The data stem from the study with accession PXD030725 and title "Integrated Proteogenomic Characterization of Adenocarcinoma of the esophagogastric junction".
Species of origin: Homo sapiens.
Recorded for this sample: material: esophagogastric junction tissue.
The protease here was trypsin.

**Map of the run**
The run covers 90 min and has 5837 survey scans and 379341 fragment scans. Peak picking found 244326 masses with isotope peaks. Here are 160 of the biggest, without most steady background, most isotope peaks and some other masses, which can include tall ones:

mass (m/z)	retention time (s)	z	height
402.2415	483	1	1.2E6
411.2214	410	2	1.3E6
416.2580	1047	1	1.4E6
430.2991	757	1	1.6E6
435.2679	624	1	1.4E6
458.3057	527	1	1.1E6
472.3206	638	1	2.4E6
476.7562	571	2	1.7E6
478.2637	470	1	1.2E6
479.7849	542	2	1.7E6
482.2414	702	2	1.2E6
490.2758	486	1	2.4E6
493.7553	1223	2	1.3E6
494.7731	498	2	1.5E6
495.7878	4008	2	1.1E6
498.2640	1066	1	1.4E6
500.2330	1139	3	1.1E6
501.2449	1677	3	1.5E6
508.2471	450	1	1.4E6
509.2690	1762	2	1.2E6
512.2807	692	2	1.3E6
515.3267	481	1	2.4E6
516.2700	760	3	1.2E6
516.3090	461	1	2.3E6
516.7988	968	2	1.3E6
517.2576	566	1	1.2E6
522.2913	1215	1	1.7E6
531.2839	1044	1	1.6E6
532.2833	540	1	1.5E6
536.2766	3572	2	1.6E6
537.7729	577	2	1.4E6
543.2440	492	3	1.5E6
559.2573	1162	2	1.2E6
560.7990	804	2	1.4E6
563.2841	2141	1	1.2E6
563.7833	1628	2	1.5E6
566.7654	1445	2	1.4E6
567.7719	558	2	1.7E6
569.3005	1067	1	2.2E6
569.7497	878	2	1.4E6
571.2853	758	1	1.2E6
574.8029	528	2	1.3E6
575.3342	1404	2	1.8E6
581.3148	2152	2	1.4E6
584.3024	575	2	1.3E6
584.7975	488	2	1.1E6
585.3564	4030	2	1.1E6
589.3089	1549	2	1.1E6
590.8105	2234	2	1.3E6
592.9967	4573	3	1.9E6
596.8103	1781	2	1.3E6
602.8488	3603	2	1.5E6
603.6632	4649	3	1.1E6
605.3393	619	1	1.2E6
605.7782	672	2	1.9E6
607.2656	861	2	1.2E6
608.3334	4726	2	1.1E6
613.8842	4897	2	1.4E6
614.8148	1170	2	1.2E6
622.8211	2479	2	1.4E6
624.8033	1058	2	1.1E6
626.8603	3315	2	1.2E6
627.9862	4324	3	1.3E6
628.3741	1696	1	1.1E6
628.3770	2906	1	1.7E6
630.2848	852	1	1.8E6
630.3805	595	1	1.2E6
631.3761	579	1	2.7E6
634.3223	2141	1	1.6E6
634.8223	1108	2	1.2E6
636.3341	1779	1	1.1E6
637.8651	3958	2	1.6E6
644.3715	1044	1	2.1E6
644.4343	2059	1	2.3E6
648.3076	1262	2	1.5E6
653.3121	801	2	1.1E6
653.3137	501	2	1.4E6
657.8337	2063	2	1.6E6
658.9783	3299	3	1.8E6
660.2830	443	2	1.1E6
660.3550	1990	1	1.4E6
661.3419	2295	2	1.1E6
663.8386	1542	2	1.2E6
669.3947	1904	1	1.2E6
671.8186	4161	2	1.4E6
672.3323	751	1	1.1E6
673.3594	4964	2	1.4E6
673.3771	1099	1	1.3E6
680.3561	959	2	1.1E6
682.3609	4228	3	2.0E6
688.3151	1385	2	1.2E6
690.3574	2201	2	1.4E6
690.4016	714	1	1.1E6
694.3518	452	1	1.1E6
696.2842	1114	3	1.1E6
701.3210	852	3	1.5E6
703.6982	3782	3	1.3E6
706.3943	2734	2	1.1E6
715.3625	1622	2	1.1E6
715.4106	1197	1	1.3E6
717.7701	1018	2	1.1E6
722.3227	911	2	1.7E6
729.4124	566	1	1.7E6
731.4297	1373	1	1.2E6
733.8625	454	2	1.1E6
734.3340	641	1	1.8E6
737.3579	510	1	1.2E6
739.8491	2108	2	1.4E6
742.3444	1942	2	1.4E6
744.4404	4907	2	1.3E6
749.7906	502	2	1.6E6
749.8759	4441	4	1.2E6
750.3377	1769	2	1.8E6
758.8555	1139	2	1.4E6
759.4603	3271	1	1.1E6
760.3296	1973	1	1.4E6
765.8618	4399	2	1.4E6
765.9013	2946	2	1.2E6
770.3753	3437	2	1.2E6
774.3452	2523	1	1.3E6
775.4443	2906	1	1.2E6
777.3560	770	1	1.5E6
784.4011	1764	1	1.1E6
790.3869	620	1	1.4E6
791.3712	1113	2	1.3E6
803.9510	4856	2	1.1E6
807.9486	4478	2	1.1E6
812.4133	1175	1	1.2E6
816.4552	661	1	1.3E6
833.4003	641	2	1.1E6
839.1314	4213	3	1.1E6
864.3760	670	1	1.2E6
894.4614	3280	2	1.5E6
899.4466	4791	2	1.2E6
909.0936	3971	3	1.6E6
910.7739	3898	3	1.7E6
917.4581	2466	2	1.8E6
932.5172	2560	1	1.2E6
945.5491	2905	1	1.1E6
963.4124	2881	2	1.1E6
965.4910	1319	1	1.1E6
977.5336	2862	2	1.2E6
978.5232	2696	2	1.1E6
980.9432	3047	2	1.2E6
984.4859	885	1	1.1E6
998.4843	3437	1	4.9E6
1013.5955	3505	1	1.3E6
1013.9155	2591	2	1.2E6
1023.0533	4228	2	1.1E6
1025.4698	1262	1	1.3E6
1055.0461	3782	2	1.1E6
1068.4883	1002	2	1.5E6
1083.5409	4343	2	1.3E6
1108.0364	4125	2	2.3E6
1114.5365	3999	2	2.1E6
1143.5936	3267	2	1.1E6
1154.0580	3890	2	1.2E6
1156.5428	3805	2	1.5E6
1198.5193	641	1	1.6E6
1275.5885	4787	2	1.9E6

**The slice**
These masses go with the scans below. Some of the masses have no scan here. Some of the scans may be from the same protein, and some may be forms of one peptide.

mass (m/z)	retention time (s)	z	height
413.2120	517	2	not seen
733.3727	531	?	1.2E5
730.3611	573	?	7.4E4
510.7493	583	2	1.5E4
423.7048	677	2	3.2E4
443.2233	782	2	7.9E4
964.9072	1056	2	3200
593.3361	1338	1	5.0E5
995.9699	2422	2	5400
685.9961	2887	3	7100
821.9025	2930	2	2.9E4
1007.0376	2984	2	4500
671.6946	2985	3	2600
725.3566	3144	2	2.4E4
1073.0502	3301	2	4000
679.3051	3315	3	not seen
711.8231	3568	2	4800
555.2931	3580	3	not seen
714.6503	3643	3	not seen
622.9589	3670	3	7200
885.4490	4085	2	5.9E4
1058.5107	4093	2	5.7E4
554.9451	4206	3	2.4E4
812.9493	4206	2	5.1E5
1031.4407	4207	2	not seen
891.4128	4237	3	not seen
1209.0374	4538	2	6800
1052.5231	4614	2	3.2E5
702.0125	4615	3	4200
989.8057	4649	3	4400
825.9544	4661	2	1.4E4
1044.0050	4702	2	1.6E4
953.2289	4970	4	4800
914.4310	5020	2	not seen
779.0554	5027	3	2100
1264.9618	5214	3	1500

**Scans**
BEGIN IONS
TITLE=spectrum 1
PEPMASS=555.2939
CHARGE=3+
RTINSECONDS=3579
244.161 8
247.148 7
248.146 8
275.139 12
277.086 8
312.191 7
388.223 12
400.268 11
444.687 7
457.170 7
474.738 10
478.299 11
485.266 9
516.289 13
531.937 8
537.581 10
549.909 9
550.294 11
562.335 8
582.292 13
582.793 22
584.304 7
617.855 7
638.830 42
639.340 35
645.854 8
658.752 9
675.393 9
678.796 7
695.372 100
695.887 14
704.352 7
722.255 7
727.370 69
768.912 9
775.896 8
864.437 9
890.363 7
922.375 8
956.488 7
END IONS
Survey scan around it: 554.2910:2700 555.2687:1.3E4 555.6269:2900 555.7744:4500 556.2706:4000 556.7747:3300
Matched peaks:
y2: 244.161
y3: 400.268
y6: 727.370
y7: 864.437
y10^2: 582.292
y11^2: 638.830
y12^2: 695.372
y13^2: 768.912
b2: 275.139
b3: 388.223
a2: 247.148
Likeliest peptide: [Delta:H(2)C(2)]-TFIIGELHPDDRPK 85% / anything else 15%
Source protein: Cytochrome b5 (CYB5A, P00167)

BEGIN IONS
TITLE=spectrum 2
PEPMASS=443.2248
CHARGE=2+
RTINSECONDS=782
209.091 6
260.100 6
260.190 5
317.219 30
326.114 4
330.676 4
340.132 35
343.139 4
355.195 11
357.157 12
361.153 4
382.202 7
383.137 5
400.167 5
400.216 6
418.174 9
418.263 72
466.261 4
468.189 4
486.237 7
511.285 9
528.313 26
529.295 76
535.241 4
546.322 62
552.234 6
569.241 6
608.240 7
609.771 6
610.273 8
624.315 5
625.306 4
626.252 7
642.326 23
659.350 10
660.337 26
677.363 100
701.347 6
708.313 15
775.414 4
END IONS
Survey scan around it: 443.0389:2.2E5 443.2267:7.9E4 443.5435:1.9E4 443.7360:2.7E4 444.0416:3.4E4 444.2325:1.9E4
Matched peaks:
y3: 317.219
y4: 418.263
y5: 546.322
y6: 677.363
b2: 209.091
b3: 340.132
b4: 468.189
b5: 569.241
b6: 626.252
y5-18: 528.313
y5-17: 529.295
y6-18: 659.350
y6-17: 660.337
y6-17^2: 330.676
b6-18: 608.240
internal MQT-18: 343.139
internal PMQ: 357.157
internal MQT: 361.153
internal QTGI: 400.216
internal MQTG: 418.174
Likeliest peptide: [Glu->pyro-Glu]-EPMQTGIK 75% / anything else 25%
Source protein: ATP synthase F(1) complex subunit alpha, mitochondrial (ATP5F1A, P25705), if the peptide is right

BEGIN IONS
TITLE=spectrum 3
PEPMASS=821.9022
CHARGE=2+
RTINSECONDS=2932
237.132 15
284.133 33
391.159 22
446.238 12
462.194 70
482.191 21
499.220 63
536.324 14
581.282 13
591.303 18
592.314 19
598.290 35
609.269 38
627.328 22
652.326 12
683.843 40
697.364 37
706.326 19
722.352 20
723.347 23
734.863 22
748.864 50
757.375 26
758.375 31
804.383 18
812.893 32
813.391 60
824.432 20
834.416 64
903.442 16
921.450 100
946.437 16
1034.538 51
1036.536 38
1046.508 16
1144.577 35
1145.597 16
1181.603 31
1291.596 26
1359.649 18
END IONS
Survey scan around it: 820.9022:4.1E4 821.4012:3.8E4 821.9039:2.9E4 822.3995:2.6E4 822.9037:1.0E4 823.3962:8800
Matched peaks:
y2: 284.133
y4: 499.220
y5: 598.290
y6: 697.364
y7: 834.416
y8: 921.450
y9: 1034.538
y10: 1181.603
y10^2: 591.303
y12^2: 683.843
b3: 391.159
b4: 462.194
b5: 609.269
b6: 722.352
b8: 946.437
b10: 1144.577
b12: 1359.649
b13^2: 748.864
y4-17: 482.191
y8-18: 903.442
prec-18^2: 812.893
prec-17^2: 813.391
internal HV: 237.132
internal NAFL: 446.238
Likeliest peptide: FENAFLSHVVSQHQ 99%
Source protein: ATP synthase F(1) complex subunit alpha, mitochondrial (ATP5F1A, P25705)

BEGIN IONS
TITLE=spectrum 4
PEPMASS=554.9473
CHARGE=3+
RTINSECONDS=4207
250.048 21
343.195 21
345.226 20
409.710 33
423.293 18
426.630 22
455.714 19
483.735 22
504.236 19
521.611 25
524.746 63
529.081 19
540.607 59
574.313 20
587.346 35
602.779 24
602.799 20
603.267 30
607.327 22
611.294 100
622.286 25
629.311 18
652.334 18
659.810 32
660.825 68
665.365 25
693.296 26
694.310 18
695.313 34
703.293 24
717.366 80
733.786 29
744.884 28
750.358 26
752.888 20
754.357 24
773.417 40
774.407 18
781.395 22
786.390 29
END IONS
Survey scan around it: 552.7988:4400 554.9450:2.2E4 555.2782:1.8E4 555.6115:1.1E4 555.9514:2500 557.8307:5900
Matched peaks:
y3: 345.226
y5: 587.346
y8^2: 455.714
y9^2: 504.236
y11^2: 611.294
y12^2: 660.825
y13^2: 717.366
y14^2: 752.888
y15^2: 781.395
b4: 343.195
y11-17^2: 602.779
Likeliest peptide: TGAIVDVPVGEELLGR and a calcium ion in place of two protons (+37.947 Da), position not fixed by the fragments 90%
Source protein: ATP synthase F(1) complex subunit alpha, mitochondrial (ATP5F1A, P25705)

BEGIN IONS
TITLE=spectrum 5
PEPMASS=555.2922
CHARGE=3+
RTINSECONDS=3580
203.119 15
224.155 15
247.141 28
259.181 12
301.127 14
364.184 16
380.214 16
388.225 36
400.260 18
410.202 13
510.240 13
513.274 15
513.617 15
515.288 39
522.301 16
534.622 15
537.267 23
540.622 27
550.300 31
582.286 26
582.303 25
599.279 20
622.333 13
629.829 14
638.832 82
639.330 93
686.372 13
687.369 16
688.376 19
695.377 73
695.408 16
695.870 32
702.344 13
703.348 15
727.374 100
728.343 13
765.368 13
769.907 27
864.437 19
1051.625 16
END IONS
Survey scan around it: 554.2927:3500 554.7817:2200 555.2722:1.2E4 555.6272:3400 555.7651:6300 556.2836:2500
The same precursor as scan 1 and at about the same time. Shared peaks include that scan's b3, y3, y6, y7, y10^2, y11^2 and y12^2.
Matched peaks:
y3: 400.260
y4: 515.288
y6: 727.374
y6^2: 364.184
y7: 864.437
y10^2: 582.286
y11^2: 638.832
y12^2: 695.377
b3: 388.225
b6: 687.369
y11-18^2: 629.829
y12-18^2: 686.372
b12-17^2: 702.344
a2: 247.141
y11^2+i: 639.330
Likeliest peptide: [Delta:H(2)C(2)]-TFIIGELHPDDRPK 90%
Source protein: Cytochrome b5 (CYB5A, P00167)

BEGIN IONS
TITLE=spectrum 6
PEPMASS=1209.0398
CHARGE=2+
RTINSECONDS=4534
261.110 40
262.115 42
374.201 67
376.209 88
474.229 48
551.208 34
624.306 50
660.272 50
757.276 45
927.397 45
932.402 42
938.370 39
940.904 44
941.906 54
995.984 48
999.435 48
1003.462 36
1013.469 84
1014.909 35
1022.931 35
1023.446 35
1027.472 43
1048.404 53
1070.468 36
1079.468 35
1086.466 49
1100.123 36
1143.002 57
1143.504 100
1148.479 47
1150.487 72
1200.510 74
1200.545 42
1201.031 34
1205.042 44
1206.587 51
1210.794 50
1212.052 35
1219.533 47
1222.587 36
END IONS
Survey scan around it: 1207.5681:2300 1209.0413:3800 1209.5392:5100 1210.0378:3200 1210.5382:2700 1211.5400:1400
Matched peaks:
y4: 374.201
y6: 624.306
y9: 1013.469
b8: 1048.404
b15^2: 940.904
b19^2: 1143.002
b15-17^2: 932.402
b17-17^2: 1070.468
prec-17^2: 1200.510
b19^2+i: 1143.504
Likeliest peptide: SYDFEFMQVEKPYESYIGAN 50% / anything else 50%
Source protein: Vacuolar protein sorting-associated protein 26A (VPS26A, O75436), if the peptide is right

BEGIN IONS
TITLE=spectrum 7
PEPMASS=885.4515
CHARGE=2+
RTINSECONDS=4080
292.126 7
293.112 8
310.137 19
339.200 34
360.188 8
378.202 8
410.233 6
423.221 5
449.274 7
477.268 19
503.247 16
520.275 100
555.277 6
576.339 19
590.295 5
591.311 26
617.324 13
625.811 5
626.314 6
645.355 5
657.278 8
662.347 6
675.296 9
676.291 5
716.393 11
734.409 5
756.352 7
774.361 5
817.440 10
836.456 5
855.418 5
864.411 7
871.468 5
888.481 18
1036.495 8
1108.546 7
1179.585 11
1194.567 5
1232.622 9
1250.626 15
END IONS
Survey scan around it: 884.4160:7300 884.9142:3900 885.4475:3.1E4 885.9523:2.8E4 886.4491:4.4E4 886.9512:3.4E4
Matched peaks:
y2: 310.137
y3: 423.221
y4: 520.275
y5: 591.311
y6: 662.347
y8: 864.411
y10: 1036.495
y12: 1194.567
b3: 378.202
b4: 477.268
b5: 576.339
b7: 734.409
b11: 1108.546
b12: 1179.585
b13: 1250.626
y2-18: 292.126
y2-17: 293.112
y4-17: 503.247
b3-18: 360.188
b6-18: 645.355
b7-18: 716.393
b8-18: 817.440
b9-18: 888.481
b13-18: 1232.622
a4: 449.274
internal PLQ: 339.200
Likeliest peptide: YTIVVSATASDAAPLQY 99%
Source protein: ATP synthase F(1) complex subunit alpha, mitochondrial (ATP5F1A, P25705)

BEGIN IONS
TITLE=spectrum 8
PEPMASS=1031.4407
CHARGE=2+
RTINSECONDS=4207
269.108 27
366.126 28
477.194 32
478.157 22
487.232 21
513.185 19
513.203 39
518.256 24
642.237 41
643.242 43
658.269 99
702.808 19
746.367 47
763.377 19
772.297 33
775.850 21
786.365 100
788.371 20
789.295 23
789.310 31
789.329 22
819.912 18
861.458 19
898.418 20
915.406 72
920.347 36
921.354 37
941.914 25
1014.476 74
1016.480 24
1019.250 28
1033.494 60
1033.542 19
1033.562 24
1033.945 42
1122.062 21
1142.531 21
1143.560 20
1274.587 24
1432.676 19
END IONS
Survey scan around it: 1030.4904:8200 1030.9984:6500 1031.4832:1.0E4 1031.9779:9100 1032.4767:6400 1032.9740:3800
Matched peaks:
y5: 658.269
y6: 786.365
y7: 915.406
y8: 1014.476
y9: 1142.531
b3: 366.126
b5: 642.237
b6: 789.310
b7: 920.347
b11^2: 702.808
internal PYES: 477.194
internal EKPY: 518.256
b7+i: 921.354
Likeliest peptide: SYDFEFMQVEKPYESY 99%
Source protein: Vacuolar protein sorting-associated protein 26A (VPS26A, O75436)

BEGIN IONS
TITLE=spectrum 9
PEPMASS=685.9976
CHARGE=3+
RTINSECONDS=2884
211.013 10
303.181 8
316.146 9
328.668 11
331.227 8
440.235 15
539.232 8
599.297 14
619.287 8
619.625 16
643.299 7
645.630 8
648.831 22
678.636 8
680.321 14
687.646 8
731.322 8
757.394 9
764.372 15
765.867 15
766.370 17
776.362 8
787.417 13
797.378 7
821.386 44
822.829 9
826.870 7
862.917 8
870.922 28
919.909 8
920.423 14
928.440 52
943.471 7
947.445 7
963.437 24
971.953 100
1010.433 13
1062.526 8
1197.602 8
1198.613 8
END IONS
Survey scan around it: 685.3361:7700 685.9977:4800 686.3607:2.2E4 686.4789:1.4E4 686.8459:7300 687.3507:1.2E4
Matched peaks:
y2: 303.181
y3: 440.235
y6: 787.417
y7: 947.445
y9: 1197.602
y9^2: 599.297
y10^2: 648.831
y12^2: 764.372
y13^2: 821.386
y14^2: 870.922
y15^2: 928.440
y16^2: 971.953
b3: 316.146
y15-17^2: 919.909
y16-17^2: 963.437
prec-17^3: 680.321
y9+i: 1198.613
Likeliest peptide: ISDVNC[Carbamidomethyl]AVHLC[Carbamidomethyl]SLFHQR 99%
Source protein: Regulator of nonsense transcripts 2 (UPF2, Q9HAU5)

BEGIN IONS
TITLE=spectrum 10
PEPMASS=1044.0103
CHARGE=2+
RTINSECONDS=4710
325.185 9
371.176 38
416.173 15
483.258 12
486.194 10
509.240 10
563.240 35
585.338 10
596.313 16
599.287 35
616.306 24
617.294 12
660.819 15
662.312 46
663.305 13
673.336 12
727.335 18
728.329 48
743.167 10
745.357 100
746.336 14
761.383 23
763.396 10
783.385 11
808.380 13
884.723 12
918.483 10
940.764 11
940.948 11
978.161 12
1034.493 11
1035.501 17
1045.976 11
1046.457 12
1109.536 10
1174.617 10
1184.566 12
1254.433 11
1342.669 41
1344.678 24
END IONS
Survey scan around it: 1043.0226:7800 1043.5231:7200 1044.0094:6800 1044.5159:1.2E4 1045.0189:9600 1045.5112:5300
Matched peaks:
y4: 416.173
y5: 563.240
y6: 662.312
y7: 761.383
y13: 1342.669
b6: 616.306
b7: 745.357
b4-18: 371.176
b5-17: 486.194
b6-17: 599.287
b7-18: 727.335
b7-17: 728.329
prec-17^2: 1035.501
Likeliest peptide: GMSLNLEPDNVGVVVFGN[Ammonia-loss]DK 30% / anything else 70%
Source protein: ATP synthase F(1) complex subunit alpha, mitochondrial (ATP5F1A, P25705), if the peptide is right

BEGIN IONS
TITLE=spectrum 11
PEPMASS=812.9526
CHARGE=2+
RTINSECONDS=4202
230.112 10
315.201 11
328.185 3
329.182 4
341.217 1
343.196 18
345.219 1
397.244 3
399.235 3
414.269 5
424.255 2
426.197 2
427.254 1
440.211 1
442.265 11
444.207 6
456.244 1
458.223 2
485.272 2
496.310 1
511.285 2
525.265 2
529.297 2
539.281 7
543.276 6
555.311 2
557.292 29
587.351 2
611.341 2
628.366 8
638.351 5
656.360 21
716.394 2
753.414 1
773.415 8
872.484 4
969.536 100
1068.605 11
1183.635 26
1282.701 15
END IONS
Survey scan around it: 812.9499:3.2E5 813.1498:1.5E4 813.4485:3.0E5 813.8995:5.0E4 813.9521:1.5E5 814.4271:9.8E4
Relative to scan 4, the neutral mass is about 37.93 Da lighter. Shared peaks include that scan's b4 and y5. Shifted by that mass, divided by the ion's charge: scan 4's y9^2 to 485.272.
Matched peaks:
y5: 587.351
y6: 716.394
y7: 773.415
y8: 872.484
y9: 969.536
y9^2: 485.272
y10: 1068.605
y11: 1183.635
y12: 1282.701
b3: 230.112
b4: 343.196
b5: 442.265
b6: 557.292
b7: 656.360
b8: 753.414
b5-18: 424.255
b6-18: 539.281
b7-18: 638.351
a4: 315.201
a5: 414.269
a6: 529.297
a7: 628.366
internal IVD: 328.185
internal GAIV: 341.217
internal IVDV: 427.254
Likeliest peptide: TGAIVDVPVGEELLGR 99%
Source protein: ATP synthase F(1) complex subunit alpha, mitochondrial (ATP5F1A, P25705)

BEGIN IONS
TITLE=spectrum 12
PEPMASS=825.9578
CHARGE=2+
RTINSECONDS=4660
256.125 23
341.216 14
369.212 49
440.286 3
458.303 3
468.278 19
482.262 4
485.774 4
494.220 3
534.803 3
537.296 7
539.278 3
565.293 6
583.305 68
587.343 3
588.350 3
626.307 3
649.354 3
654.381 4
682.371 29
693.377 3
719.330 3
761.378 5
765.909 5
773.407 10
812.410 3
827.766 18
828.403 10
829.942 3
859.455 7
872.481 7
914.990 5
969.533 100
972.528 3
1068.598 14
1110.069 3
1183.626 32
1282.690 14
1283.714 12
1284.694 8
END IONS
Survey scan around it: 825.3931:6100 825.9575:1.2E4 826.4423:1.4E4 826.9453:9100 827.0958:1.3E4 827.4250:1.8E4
Against scan 11, this peptide measures about 26.01 Da heavier. Recurring here: that scan's y5, y7, y8, y9, y10, y11 and y12. Moved by the same mass: scan 11's b3 to 256.125, b4 to 369.212, b5 to 468.278, b6 to 583.305, b7 to 682.371.
Matched peaks:
y4: 458.303
y5: 587.343
y7: 773.407
y8: 872.481
y9: 969.533
y10: 1068.598
y10^2: 534.803
y11: 1183.626
y12: 1282.690
b3: 256.125
b4: 369.212
b5: 468.278
b6: 583.305
b7: 682.371
b6-18: 565.293
a4: 341.216
a5: 440.286
a7: 654.381
Likeliest peptide: [Delta:H(2)C(2)]-TGAIVDVPVGEELLGR 90%
Source protein: ATP synthase F(1) complex subunit alpha, mitochondrial (ATP5F1A, P25705)

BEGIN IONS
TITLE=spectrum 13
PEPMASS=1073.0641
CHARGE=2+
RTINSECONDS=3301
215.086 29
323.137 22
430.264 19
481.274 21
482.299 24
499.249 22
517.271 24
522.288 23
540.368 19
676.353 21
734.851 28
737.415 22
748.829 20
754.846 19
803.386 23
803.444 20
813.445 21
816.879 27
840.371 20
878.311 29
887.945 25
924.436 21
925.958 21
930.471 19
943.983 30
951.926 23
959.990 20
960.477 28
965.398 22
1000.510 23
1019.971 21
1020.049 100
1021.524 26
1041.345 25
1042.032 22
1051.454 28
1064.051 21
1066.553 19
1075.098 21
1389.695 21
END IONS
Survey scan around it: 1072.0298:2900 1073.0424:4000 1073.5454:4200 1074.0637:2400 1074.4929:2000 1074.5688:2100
Matched peaks:
y7: 813.445
y14^2: 803.386
y17^2: 959.990
b5: 540.368
y4-17: 499.249
prec-18^2: 1064.051
Likeliest peptide: ILSLIC[Carbamidomethyl]NSSSEKPTVQQLQ 50% / anything else 50%
Source protein: Phospholipase A-2-activating protein (PLAA, Q9Y263), if the peptide is right

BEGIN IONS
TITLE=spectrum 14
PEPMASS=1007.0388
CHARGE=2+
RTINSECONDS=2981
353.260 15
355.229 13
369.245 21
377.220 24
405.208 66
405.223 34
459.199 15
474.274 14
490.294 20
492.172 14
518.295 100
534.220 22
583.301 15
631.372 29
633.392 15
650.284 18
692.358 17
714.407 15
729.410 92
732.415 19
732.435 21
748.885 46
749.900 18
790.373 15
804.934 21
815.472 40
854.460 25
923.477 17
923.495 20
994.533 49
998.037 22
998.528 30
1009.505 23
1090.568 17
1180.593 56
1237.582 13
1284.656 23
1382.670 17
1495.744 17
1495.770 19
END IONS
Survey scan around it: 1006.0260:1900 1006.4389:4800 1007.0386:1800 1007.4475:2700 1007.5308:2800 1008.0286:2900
Matched peaks:
y7: 729.410
y9: 923.495
y10: 994.533
y12: 1180.593
y14: 1382.670
y15: 1495.770
y16^2: 804.934
y17^2: 854.460
b4: 405.208
b5: 518.295
b6: 631.372
b7: 732.435
b11: 1090.568
b13: 1284.656
b7-18: 714.407
b8-18: 815.472
a4: 377.220
prec-18^2: 998.037
prec-17^2: 998.528
Likeliest peptide: AYAVILTTGEAGHPSADVLK 90%
Source protein: Receptor-type tyrosine-protein phosphatase eta (PTPRJ, Q12913)

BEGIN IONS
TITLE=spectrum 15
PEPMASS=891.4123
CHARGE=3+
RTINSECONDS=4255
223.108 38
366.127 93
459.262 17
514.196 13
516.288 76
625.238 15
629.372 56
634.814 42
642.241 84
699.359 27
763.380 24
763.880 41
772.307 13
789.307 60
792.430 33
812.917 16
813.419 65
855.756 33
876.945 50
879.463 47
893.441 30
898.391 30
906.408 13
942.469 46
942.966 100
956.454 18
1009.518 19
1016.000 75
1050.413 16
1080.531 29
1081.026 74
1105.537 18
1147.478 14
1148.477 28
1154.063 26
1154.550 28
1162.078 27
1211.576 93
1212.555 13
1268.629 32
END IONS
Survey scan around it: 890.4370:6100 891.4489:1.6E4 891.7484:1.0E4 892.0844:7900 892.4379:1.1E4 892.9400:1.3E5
Compared with scan 8, this peptide measures about 610.35 Da heavier. The peaks in common include scan 8's b3, b5 and b6. Shifted by that mass: that scan's y5 to 1268.629 (y11 here).
Matched peaks:
y4: 459.262
y5: 516.288
y6: 629.372
y7: 792.430
y8: 879.463
y11: 1268.629
y11^2: 634.814
y13^2: 763.380
y14^2: 812.917
y15^2: 876.945
y16^2: 942.469
y17^2: 1016.000
y18^2: 1080.531
y19^2: 1154.063
y20^2: 1211.576
b3: 366.127
b5: 642.241
b6: 789.307
b9: 1147.478
y10-17: 1154.550
a2: 223.108
y13^2+i: 763.880
y16^2+i: 942.966
Likeliest peptide: SYDFEFMQVEKPYESYIGANVR 99%
Source protein: Vacuolar protein sorting-associated protein 26A (VPS26A, O75436)

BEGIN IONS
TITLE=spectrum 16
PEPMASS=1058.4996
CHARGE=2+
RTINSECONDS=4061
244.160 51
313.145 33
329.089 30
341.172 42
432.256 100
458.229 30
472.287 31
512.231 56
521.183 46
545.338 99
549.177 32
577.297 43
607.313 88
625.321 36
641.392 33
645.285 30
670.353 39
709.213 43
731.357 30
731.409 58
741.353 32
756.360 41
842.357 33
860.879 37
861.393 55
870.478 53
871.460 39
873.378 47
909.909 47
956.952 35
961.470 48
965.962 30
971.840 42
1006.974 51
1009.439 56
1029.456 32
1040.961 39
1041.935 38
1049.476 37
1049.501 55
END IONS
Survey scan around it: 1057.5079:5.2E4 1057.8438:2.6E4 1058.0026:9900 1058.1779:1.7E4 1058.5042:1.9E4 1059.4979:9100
Matched peaks:
y4: 432.256
y5: 545.338
y6: 731.409
y8: 961.470
b5: 512.231
b6: 625.321
y17-17^2: 956.952
b6-18: 607.313
b10-18: 1009.439
prec-18^2: 1049.476
Likeliest peptide: EGPIDLGAC[Carbamidomethyl]NQDDWISAVR 75% / anything else 25%
Source protein: Ubiquitin carboxyl-terminal hydrolase isozyme L5 (UCHL5, Q9Y5K5), if the peptide is right

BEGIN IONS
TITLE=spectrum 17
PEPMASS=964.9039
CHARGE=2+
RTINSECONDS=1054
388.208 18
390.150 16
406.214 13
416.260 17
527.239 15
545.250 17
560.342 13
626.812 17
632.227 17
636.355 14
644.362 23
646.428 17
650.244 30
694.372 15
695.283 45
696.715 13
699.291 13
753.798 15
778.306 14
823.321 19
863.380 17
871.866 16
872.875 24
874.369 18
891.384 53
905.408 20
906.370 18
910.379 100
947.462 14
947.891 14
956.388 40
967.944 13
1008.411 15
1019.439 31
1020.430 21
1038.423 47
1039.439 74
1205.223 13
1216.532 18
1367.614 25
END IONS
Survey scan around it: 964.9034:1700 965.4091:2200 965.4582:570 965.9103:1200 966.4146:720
Matched peaks:
y3: 406.214
y5: 695.283
y7: 910.379
y8: 1038.423
y14^2: 871.866
b6: 650.244
b7: 778.306
b8: 891.384
b9: 1019.439
y8-18: 1020.430
y15-18^2: 906.370
b6-18: 632.227
b8-17: 874.369
b11-18: 1216.532
prec-17^2: 956.388
Likeliest peptide: VSC[Carbamidomethyl]SESQLQSQC[Carbamidomethyl]EQMK 90%
Source protein: Coiled-coil domain-containing protein 186 (CCDC186, Q7Z3E2)

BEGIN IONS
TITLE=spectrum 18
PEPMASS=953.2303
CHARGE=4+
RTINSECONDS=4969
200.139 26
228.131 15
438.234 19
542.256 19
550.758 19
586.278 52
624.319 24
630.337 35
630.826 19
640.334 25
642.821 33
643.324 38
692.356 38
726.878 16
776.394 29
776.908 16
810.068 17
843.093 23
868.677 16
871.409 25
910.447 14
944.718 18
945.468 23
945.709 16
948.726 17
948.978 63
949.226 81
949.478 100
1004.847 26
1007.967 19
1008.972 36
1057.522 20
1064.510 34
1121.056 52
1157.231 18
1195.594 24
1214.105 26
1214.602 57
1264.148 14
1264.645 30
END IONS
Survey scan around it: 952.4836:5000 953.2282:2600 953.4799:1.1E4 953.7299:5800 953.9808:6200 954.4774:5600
Matched peaks:
y8: 910.447
y11^2: 630.337
y17^2: 1007.967
y18^2: 1064.510
y19^2: 1121.056
y21^2: 1214.105
y28^3: 1057.522
y31^3: 1157.231
b2: 228.131
b6: 640.334
b8: 871.409
b4-17: 438.234
a2: 200.139
prec-18^4: 948.726
prec-17^4: 948.978
prec-17^4+i: 949.226
prec-17^4+2i: 949.478
y21^2+i: 1214.602
Likeliest peptide: QVINNAC[Carbamidomethyl]ATQAIVSVLLNC[Carbamidomethyl]THQDVHLGETLSEFK 90%
Source protein: Ubiquitin carboxyl-terminal hydrolase isozyme L5 (UCHL5, Q9Y5K5)

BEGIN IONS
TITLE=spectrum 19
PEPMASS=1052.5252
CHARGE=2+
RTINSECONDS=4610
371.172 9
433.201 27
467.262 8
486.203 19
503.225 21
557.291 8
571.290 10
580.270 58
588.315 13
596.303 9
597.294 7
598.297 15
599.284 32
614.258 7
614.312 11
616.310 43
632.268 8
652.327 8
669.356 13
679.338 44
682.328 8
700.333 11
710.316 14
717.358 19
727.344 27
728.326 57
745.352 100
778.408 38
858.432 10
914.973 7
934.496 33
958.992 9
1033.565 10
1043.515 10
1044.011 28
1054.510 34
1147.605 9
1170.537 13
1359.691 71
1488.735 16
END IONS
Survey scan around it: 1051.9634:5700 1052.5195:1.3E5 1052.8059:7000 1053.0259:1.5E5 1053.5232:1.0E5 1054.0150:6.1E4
Matched peaks:
y4: 433.201
y5: 580.270
y6: 679.338
y7: 778.408
y9: 934.496
y10: 1033.565
y11: 1147.605
y13: 1359.691
y14: 1488.735
y16^2: 858.432
y17^2: 914.973
b5: 503.225
b6: 616.310
b7: 745.352
b11: 1170.537
b4-18: 371.172
b5-17: 486.203
b6-18: 598.297
b6-17: 599.284
b7-18: 727.344
b7-17: 728.326
a6: 588.315
a7: 717.358
prec-18^2: 1043.515
prec-17^2: 1044.011
Likeliest peptide: GMSLNLEPDNVGVVVFGNDK 99%
Source protein: ATP synthase F(1) complex subunit alpha, mitochondrial (ATP5F1A, P25705)

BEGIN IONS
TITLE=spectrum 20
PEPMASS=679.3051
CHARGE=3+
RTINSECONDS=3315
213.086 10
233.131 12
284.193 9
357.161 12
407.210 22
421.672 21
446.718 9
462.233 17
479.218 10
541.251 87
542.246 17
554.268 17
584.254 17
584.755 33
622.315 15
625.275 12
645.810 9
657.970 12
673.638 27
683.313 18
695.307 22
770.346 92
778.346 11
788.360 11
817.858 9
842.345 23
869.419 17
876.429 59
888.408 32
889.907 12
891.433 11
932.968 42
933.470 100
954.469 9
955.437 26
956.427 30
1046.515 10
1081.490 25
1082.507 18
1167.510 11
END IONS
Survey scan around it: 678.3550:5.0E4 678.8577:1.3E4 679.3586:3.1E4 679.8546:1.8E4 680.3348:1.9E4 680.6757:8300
Matched peaks:
y3: 407.210
y4: 554.268
y5: 683.313
y6: 770.346
y7: 869.419
y9: 1081.490
y9^2: 541.251
y15^2: 888.408
b6^2: 357.161
b7: 842.345
b7^2: 421.672
b8: 955.437
b10: 1167.510
b10^2: 584.254
b7-64: 778.346
b8-64: 891.433
b11-17^2: 625.275
a2: 233.131
prec-17^3: 673.638
internal PD: 213.086
Likeliest peptide: M[Oxidation]LNSNHELPDVSEFMTR 99%
Source protein: Endoplasmic reticulum membrane protein complex subunit 7 (EMC7, Q9NPA0)

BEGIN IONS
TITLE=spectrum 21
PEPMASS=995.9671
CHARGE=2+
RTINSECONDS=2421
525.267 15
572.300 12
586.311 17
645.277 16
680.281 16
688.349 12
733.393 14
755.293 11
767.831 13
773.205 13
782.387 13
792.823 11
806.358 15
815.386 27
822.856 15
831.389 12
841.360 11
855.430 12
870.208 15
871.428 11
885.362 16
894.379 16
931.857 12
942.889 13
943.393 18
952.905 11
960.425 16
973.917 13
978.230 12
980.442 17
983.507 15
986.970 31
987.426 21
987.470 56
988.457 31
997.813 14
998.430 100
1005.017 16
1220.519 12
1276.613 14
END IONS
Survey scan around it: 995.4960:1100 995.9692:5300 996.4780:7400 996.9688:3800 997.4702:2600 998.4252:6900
Matched peaks:
y5: 586.311
y6: 733.393
y15^2: 782.387
b9-18: 841.360
prec-18^2: 986.970
prec-17^2: 987.470
Likeliest peptide: SPENTGSSVAVDNFPQVDK 60% / anything else 40%
Source protein: Coiled-coil domain-containing protein 186 (CCDC186, Q7Z3E2), if the peptide is right

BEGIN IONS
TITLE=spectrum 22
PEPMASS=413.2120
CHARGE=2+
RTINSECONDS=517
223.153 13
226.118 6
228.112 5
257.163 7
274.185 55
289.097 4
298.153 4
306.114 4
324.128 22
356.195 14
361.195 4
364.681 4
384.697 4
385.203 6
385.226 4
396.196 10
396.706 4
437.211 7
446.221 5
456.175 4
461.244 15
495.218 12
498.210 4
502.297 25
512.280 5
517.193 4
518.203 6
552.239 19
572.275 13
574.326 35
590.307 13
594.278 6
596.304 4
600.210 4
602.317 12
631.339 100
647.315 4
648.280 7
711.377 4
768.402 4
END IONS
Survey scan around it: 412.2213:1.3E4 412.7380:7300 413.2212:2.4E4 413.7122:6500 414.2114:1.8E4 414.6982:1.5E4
Matched peaks:
y2: 274.185
y4: 502.297
y5: 631.339
y6: 768.402
y6^2: 384.697
b3: 324.128
b4: 437.211
b5: 552.239
y2-17: 257.163
b3-18: 306.114
internal HELD: 495.218
Likeliest peptide: GHELDVR 99%
Source protein: Phospholipase A-2-activating protein (PLAA, Q9Y263)

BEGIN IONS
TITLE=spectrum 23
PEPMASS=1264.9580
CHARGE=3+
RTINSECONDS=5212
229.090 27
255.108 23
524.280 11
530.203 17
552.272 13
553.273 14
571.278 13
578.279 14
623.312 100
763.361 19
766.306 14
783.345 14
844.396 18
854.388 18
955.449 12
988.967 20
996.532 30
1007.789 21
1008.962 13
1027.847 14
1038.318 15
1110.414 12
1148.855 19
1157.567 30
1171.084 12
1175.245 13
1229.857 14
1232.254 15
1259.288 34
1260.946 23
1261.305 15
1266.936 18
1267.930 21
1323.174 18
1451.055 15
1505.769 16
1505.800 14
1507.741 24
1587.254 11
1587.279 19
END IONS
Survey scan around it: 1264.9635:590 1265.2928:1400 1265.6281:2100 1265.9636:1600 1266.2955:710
Matched peaks:
y27^2: 1505.769
b5: 552.272
b6: 623.312
b7: 783.345
b8: 854.388
b9: 955.449
b7-17: 766.306
a5: 524.280
prec-17^3: 1259.288
Likeliest peptide: [Gln->pyro-Glu]-QVINNAC[Carbamidomethyl]ATQAIVSVLLNC[Carbamidomethyl]THQDVHLGETLSEFK 60% / anything else 40%
Source protein: Ubiquitin carboxyl-terminal hydrolase isozyme L5 (UCHL5, Q9Y5K5), if the peptide is right

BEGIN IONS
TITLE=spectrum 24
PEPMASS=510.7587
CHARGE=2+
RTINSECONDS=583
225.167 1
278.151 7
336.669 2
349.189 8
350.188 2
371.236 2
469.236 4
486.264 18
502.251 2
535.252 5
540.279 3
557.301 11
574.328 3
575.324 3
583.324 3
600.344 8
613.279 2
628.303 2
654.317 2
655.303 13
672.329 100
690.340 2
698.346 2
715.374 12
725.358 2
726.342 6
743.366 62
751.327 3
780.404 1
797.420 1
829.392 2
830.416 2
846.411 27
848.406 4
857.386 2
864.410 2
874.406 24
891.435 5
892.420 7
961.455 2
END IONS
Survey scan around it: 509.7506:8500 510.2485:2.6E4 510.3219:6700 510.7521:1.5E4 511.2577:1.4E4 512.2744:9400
Matched peaks:
y2: 278.151
y3: 349.189
y5: 535.252
y7: 751.327
y8: 864.410
b3: 371.236
b4: 486.264
b5: 557.301
b6: 672.329
b6^2: 336.669
b7: 743.366
b8: 874.406
b4-17: 469.236
b5-17: 540.279
b6-18: 654.317
b6-17: 655.303
b7-18: 725.358
b7-17: 726.342
b8-17: 857.386
a7: 715.374
a8: 846.411
Likeliest peptide: RLTDADAMK 99%
Source protein: ATP synthase F(1) complex subunit alpha, mitochondrial (ATP5F1A, P25705)

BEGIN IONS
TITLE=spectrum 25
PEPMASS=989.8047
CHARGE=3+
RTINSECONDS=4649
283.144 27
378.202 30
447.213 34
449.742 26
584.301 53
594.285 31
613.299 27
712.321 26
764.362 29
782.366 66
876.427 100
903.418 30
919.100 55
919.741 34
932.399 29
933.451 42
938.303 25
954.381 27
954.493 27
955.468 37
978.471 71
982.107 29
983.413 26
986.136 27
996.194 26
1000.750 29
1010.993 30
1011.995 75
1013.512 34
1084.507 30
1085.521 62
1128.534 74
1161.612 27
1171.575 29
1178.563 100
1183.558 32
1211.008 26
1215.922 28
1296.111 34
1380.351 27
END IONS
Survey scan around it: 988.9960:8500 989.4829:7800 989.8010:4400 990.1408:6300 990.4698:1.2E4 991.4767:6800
Matched peaks:
y19^2: 1010.993
y20^2: 1084.507
y22^2: 1178.563
b3: 378.202
b5-18: 594.285
b7-18: 782.366
b10-18: 1085.521
Likeliest peptide: TLYSFTSFGVNPDGSPSSLDPPEHLFR 60% / anything else 40%
Source protein: Regulator of nonsense transcripts 2 (UPF2, Q9HAU5), if the peptide is right

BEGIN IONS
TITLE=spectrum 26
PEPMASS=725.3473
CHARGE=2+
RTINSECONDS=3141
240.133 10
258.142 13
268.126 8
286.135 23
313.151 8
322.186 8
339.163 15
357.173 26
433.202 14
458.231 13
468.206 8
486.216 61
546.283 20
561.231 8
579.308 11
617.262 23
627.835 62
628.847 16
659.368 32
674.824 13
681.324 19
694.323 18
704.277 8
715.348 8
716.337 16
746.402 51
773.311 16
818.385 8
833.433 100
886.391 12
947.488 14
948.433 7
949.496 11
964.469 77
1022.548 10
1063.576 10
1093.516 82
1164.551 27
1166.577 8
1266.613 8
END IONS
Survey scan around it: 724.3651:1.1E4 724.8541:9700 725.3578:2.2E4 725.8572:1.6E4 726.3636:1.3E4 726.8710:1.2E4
Matched peaks:
y3: 433.202
y4: 546.283
y5: 659.368
y6: 746.402
y7: 833.433
y8: 964.469
y9: 1093.516
y10: 1164.551
b3: 286.135
b4: 357.173
b5: 486.216
b6: 617.262
b7: 704.277
b3-18: 268.126
b4-18: 339.163
b5-18: 468.206
b8-18: 773.311
b9-18: 886.391
a3: 258.142
prec-18^2: 716.337
Likeliest peptide: [Delta:H(2)C(2)]-TGTAEMSSILEER 85% / anything else 15%
Source protein: ATP synthase F(1) complex subunit alpha, mitochondrial (ATP5F1A, P25705)

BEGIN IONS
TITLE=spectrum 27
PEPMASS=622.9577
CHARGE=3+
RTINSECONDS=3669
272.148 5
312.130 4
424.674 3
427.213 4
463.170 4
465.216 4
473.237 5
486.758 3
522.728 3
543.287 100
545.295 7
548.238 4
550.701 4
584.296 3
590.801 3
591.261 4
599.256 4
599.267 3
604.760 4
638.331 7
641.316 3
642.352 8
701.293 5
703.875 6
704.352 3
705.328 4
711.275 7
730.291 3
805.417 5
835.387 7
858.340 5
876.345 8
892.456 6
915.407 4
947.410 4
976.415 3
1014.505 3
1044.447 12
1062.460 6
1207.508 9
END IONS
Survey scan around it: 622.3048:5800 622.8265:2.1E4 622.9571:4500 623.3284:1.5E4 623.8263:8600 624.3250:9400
Matched peaks:
y5: 543.287
y5^2: 272.148
y6: 642.352
y7: 805.417
y8: 892.456
y11^2: 638.331
b7: 876.345
b9: 1062.460
b6-18: 711.275
b7-18: 858.340
b9-18: 1044.447
b9-18^2: 522.728
b10-18: 1207.508
Likeliest peptide: EEDAFHFVSYVPVN[Deamidated]GR 80% / anything else 20%
Source protein: Ubiquitin carboxyl-terminal hydrolase isozyme L5 (UCHL5, Q9Y5K5), if the peptide is right

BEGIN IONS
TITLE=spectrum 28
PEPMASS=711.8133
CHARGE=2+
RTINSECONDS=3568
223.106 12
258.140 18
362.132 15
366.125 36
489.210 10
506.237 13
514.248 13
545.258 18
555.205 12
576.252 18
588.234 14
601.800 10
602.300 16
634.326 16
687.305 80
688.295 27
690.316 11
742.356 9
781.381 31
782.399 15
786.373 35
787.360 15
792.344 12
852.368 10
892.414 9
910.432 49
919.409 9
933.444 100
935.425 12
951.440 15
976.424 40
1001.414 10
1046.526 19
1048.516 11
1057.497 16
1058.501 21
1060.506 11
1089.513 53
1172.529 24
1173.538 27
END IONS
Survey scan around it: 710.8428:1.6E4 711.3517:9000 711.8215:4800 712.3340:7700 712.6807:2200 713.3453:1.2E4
Matched peaks:
y5: 634.326
y6: 781.381
y7: 910.432
y8: 1057.497
y9: 1172.529
b3: 366.125
y2-18: 258.140
y7-18: 892.414
a2: 223.106
internal YDFE: 555.205
y8+i: 1058.501
y9+i: 1173.538
Likeliest peptide: SYDFEFMQVEK 99%
Source protein: Vacuolar protein sorting-associated protein 26A (VPS26A, O75436)

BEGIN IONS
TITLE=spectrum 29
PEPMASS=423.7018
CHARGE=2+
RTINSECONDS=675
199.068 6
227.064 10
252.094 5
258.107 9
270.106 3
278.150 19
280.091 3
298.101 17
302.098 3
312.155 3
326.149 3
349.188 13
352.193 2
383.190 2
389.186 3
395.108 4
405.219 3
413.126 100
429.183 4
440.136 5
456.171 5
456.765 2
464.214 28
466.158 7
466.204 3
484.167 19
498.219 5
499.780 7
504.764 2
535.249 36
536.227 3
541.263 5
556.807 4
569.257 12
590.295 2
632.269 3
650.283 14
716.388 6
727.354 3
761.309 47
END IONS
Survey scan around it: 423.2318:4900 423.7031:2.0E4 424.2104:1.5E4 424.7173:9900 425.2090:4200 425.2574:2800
Compared with scan 24, this peptide measures about 174.11 Da lighter. The peaks in common include that scan's y2, y3 and y5. Moved by the same mass: that scan's b4 to 312.155 (b3 here), b5 to 383.190 (b4 here), b6 to 498.219 (b5 here), b7 to 569.257 (b6 here).
Matched peaks:
y2: 278.150
y3: 349.188
y4: 464.214
y5: 535.249
y6: 650.283
b3: 312.155
b4: 383.190
b5: 498.219
b6: 569.257
y6-18: 632.269
internal T[Dehydrated]DA-18: 252.094
internal ADA: 258.107
internal T[Dehydrated]DA: 270.106
internal DAD: 302.098
Likeliest peptide: LT[Dehydrated]DADAMK 85% / anything else 15%
Source protein: ATP synthase F(1) complex subunit alpha, mitochondrial (ATP5F1A, P25705)

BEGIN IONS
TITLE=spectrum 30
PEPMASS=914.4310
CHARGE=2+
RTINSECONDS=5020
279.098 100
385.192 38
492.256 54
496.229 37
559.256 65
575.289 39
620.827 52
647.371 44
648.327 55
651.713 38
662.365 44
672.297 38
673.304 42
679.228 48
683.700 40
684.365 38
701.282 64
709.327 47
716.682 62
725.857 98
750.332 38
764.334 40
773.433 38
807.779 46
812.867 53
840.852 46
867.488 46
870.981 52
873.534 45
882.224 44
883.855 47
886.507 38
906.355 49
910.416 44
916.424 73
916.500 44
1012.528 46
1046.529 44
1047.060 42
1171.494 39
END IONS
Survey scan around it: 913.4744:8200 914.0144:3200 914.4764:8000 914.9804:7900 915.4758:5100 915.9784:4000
Matched peaks:
y6: 773.433
y7: 886.507
y11^2: 725.857
b2: 279.098
Likeliest peptide: DYVIC[Carbamidomethyl]C[Carbamidomethyl]MINIWNVK 90%
Source protein: Regulator of nonsense transcripts 2 (UPF2, Q9HAU5)

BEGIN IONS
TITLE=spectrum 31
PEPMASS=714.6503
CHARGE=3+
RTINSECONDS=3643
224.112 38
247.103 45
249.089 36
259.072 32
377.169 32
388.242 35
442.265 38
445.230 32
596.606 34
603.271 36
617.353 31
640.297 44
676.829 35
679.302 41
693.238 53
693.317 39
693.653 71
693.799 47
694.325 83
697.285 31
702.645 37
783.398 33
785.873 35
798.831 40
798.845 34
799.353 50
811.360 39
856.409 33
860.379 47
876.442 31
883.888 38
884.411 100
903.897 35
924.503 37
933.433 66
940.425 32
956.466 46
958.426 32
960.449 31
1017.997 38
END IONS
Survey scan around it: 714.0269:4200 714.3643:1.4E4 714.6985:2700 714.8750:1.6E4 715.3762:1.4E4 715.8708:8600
Matched peaks:
y10^2: 676.829
y12^2: 798.845
y15^2: 933.433
y6-18: 811.360
b2-18: 259.072
a2: 249.089
y12^2+i: 799.353
Likeliest peptide: M[Oxidation]EVGIEDC[Carbamidomethyl]LHIEFEYNK 60% / anything else 40%
Source protein: Vacuolar protein sorting-associated protein 26A (VPS26A, O75436) (or a close relative), if the peptide is right

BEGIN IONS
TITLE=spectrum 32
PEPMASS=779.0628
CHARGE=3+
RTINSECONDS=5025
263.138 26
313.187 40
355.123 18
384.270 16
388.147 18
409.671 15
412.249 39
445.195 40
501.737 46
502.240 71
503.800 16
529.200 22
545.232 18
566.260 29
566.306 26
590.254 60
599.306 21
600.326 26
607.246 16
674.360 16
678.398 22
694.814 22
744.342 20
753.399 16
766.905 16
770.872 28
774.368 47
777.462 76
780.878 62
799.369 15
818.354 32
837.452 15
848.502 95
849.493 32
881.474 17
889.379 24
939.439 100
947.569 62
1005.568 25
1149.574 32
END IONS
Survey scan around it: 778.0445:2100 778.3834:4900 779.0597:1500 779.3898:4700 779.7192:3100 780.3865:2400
Matched peaks:
y6: 678.398
y7: 777.462
y8: 848.502
y9: 947.569
b5: 590.254
b7: 818.354
b8: 889.379
Likeliest peptide: [Delta:H(2)C(2)]-QGQYSPMAIEEQVAVIYAGVR 35% / anything else 65%
Source protein: ATP synthase F(1) complex subunit alpha, mitochondrial (ATP5F1A, P25705), if the peptide is right

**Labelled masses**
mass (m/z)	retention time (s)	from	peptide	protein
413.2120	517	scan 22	GHELDVR	PLAA
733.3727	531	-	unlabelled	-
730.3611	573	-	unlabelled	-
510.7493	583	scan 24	RLTDADAMK	ATP5F1A
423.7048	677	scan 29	LT[Dehydrated]DADAMK	ATP5F1A
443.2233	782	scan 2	[Glu->pyro-Glu]-EPMQTGIK (uncertain)	ATP5F1A, if the peptide is right
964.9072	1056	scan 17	VSC[Carbamidomethyl]SESQLQSQC[Carbamidomethyl]EQMK	CCDC186
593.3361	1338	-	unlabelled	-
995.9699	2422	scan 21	SPENTGSSVAVDNFPQVDK (uncertain)	CCDC186, if the peptide is right
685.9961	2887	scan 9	ISDVNC[Carbamidomethyl]AVHLC[Carbamidomethyl]SLFHQR	UPF2
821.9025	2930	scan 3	FENAFLSHVVSQHQ	ATP5F1A
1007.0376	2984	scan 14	AYAVILTTGEAGHPSADVLK	PTPRJ
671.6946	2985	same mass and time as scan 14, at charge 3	AYAVILTTGEAGHPSADVLK	PTPRJ
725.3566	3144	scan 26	[Delta:H(2)C(2)]-TGTAEMSSILEER	ATP5F1A
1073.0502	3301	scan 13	ILSLIC[Carbamidomethyl]NSSSEKPTVQQLQ (uncertain)	PLAA, if the peptide is right
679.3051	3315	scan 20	M[Oxidation]LNSNHELPDVSEFMTR	EMC7
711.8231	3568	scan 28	SYDFEFMQVEK	VPS26A
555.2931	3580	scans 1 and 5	[Delta:H(2)C(2)]-TFIIGELHPDDRPK	CYB5A
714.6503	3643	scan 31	M[Oxidation]EVGIEDC[Carbamidomethyl]LHIEFEYNK (uncertain)	VPS26A (or a close relative), if the peptide is right
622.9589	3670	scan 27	EEDAFHFVSYVPVN[Deamidated]GR (uncertain)	UCHL5, if the peptide is right
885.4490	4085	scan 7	YTIVVSATASDAAPLQY	ATP5F1A
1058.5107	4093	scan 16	EGPIDLGAC[Carbamidomethyl]NQDDWISAVR (uncertain)	UCHL5, if the peptide is right
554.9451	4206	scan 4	TGAIVDVPVGEELLGR with a calcium ion in place of two protons (+37.947 Da); the site is not settled	ATP5F1A
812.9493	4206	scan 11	TGAIVDVPVGEELLGR	ATP5F1A
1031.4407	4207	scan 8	SYDFEFMQVEKPYESY	VPS26A
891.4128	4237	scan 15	SYDFEFMQVEKPYESYIGANVR	VPS26A
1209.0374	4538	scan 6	SYDFEFMQVEKPYESYIGAN (only a guess)	VPS26A, if the peptide is right
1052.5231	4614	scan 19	GMSLNLEPDNVGVVVFGNDK	ATP5F1A
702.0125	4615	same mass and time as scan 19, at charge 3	GMSLNLEPDNVGVVVFGNDK	ATP5F1A
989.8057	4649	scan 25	TLYSFTSFGVNPDGSPSSLDPPEHLFR (uncertain)	UPF2, if the peptide is right
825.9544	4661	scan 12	[Delta:H(2)C(2)]-TGAIVDVPVGEELLGR	ATP5F1A
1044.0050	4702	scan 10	GMSLNLEPDNVGVVVFGN[Ammonia-loss]DK (only a guess)	ATP5F1A, if the peptide is right
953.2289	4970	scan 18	QVINNAC[Carbamidomethyl]ATQAIVSVLLNC[Carbamidomethyl]THQDVHLGETLSEFK	UCHL5
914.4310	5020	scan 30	DYVIC[Carbamidomethyl]C[Carbamidomethyl]MINIWNVK	UPF2
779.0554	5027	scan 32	[Delta:H(2)C(2)]-QGQYSPMAIEEQVAVIYAGVR (only a guess)	ATP5F1A, if the peptide is right
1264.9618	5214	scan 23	[Gln->pyro-Glu]-QVINNAC[Carbamidomethyl]ATQAIVSVLLNC[Carbamidomethyl]THQDVHLGETLSEFK (uncertain)	UCHL5, if the peptide is right

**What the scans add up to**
- Scans 3, 4, 7, 11, 12, 19, 24, 26 and 29: 7 peptides of ATP synthase F(1) complex subunit alpha, mitochondrial (ATP5F1A, P25705). These scans cover residues 46-58, 104-123, 134-149, 262-287 and 507-520 of its 553 residues. Scans 2, 10 and 32 may belong here too.
- Scans 8, 15 and 28: 3 peptides of Vacuolar protein sorting-associated protein 26A (VPS26A, O75436). These scans cover residues 106-127 of its 327 residues. Scans 6 and 31 may belong here too.
- Scans 9 and 30: 2 peptides of Regulator of nonsense transcripts 2 (UPF2, Q9HAU5). These scans cover residues 216-232 and 807-820 of its 1272 residues. Scan 25 may belong here too.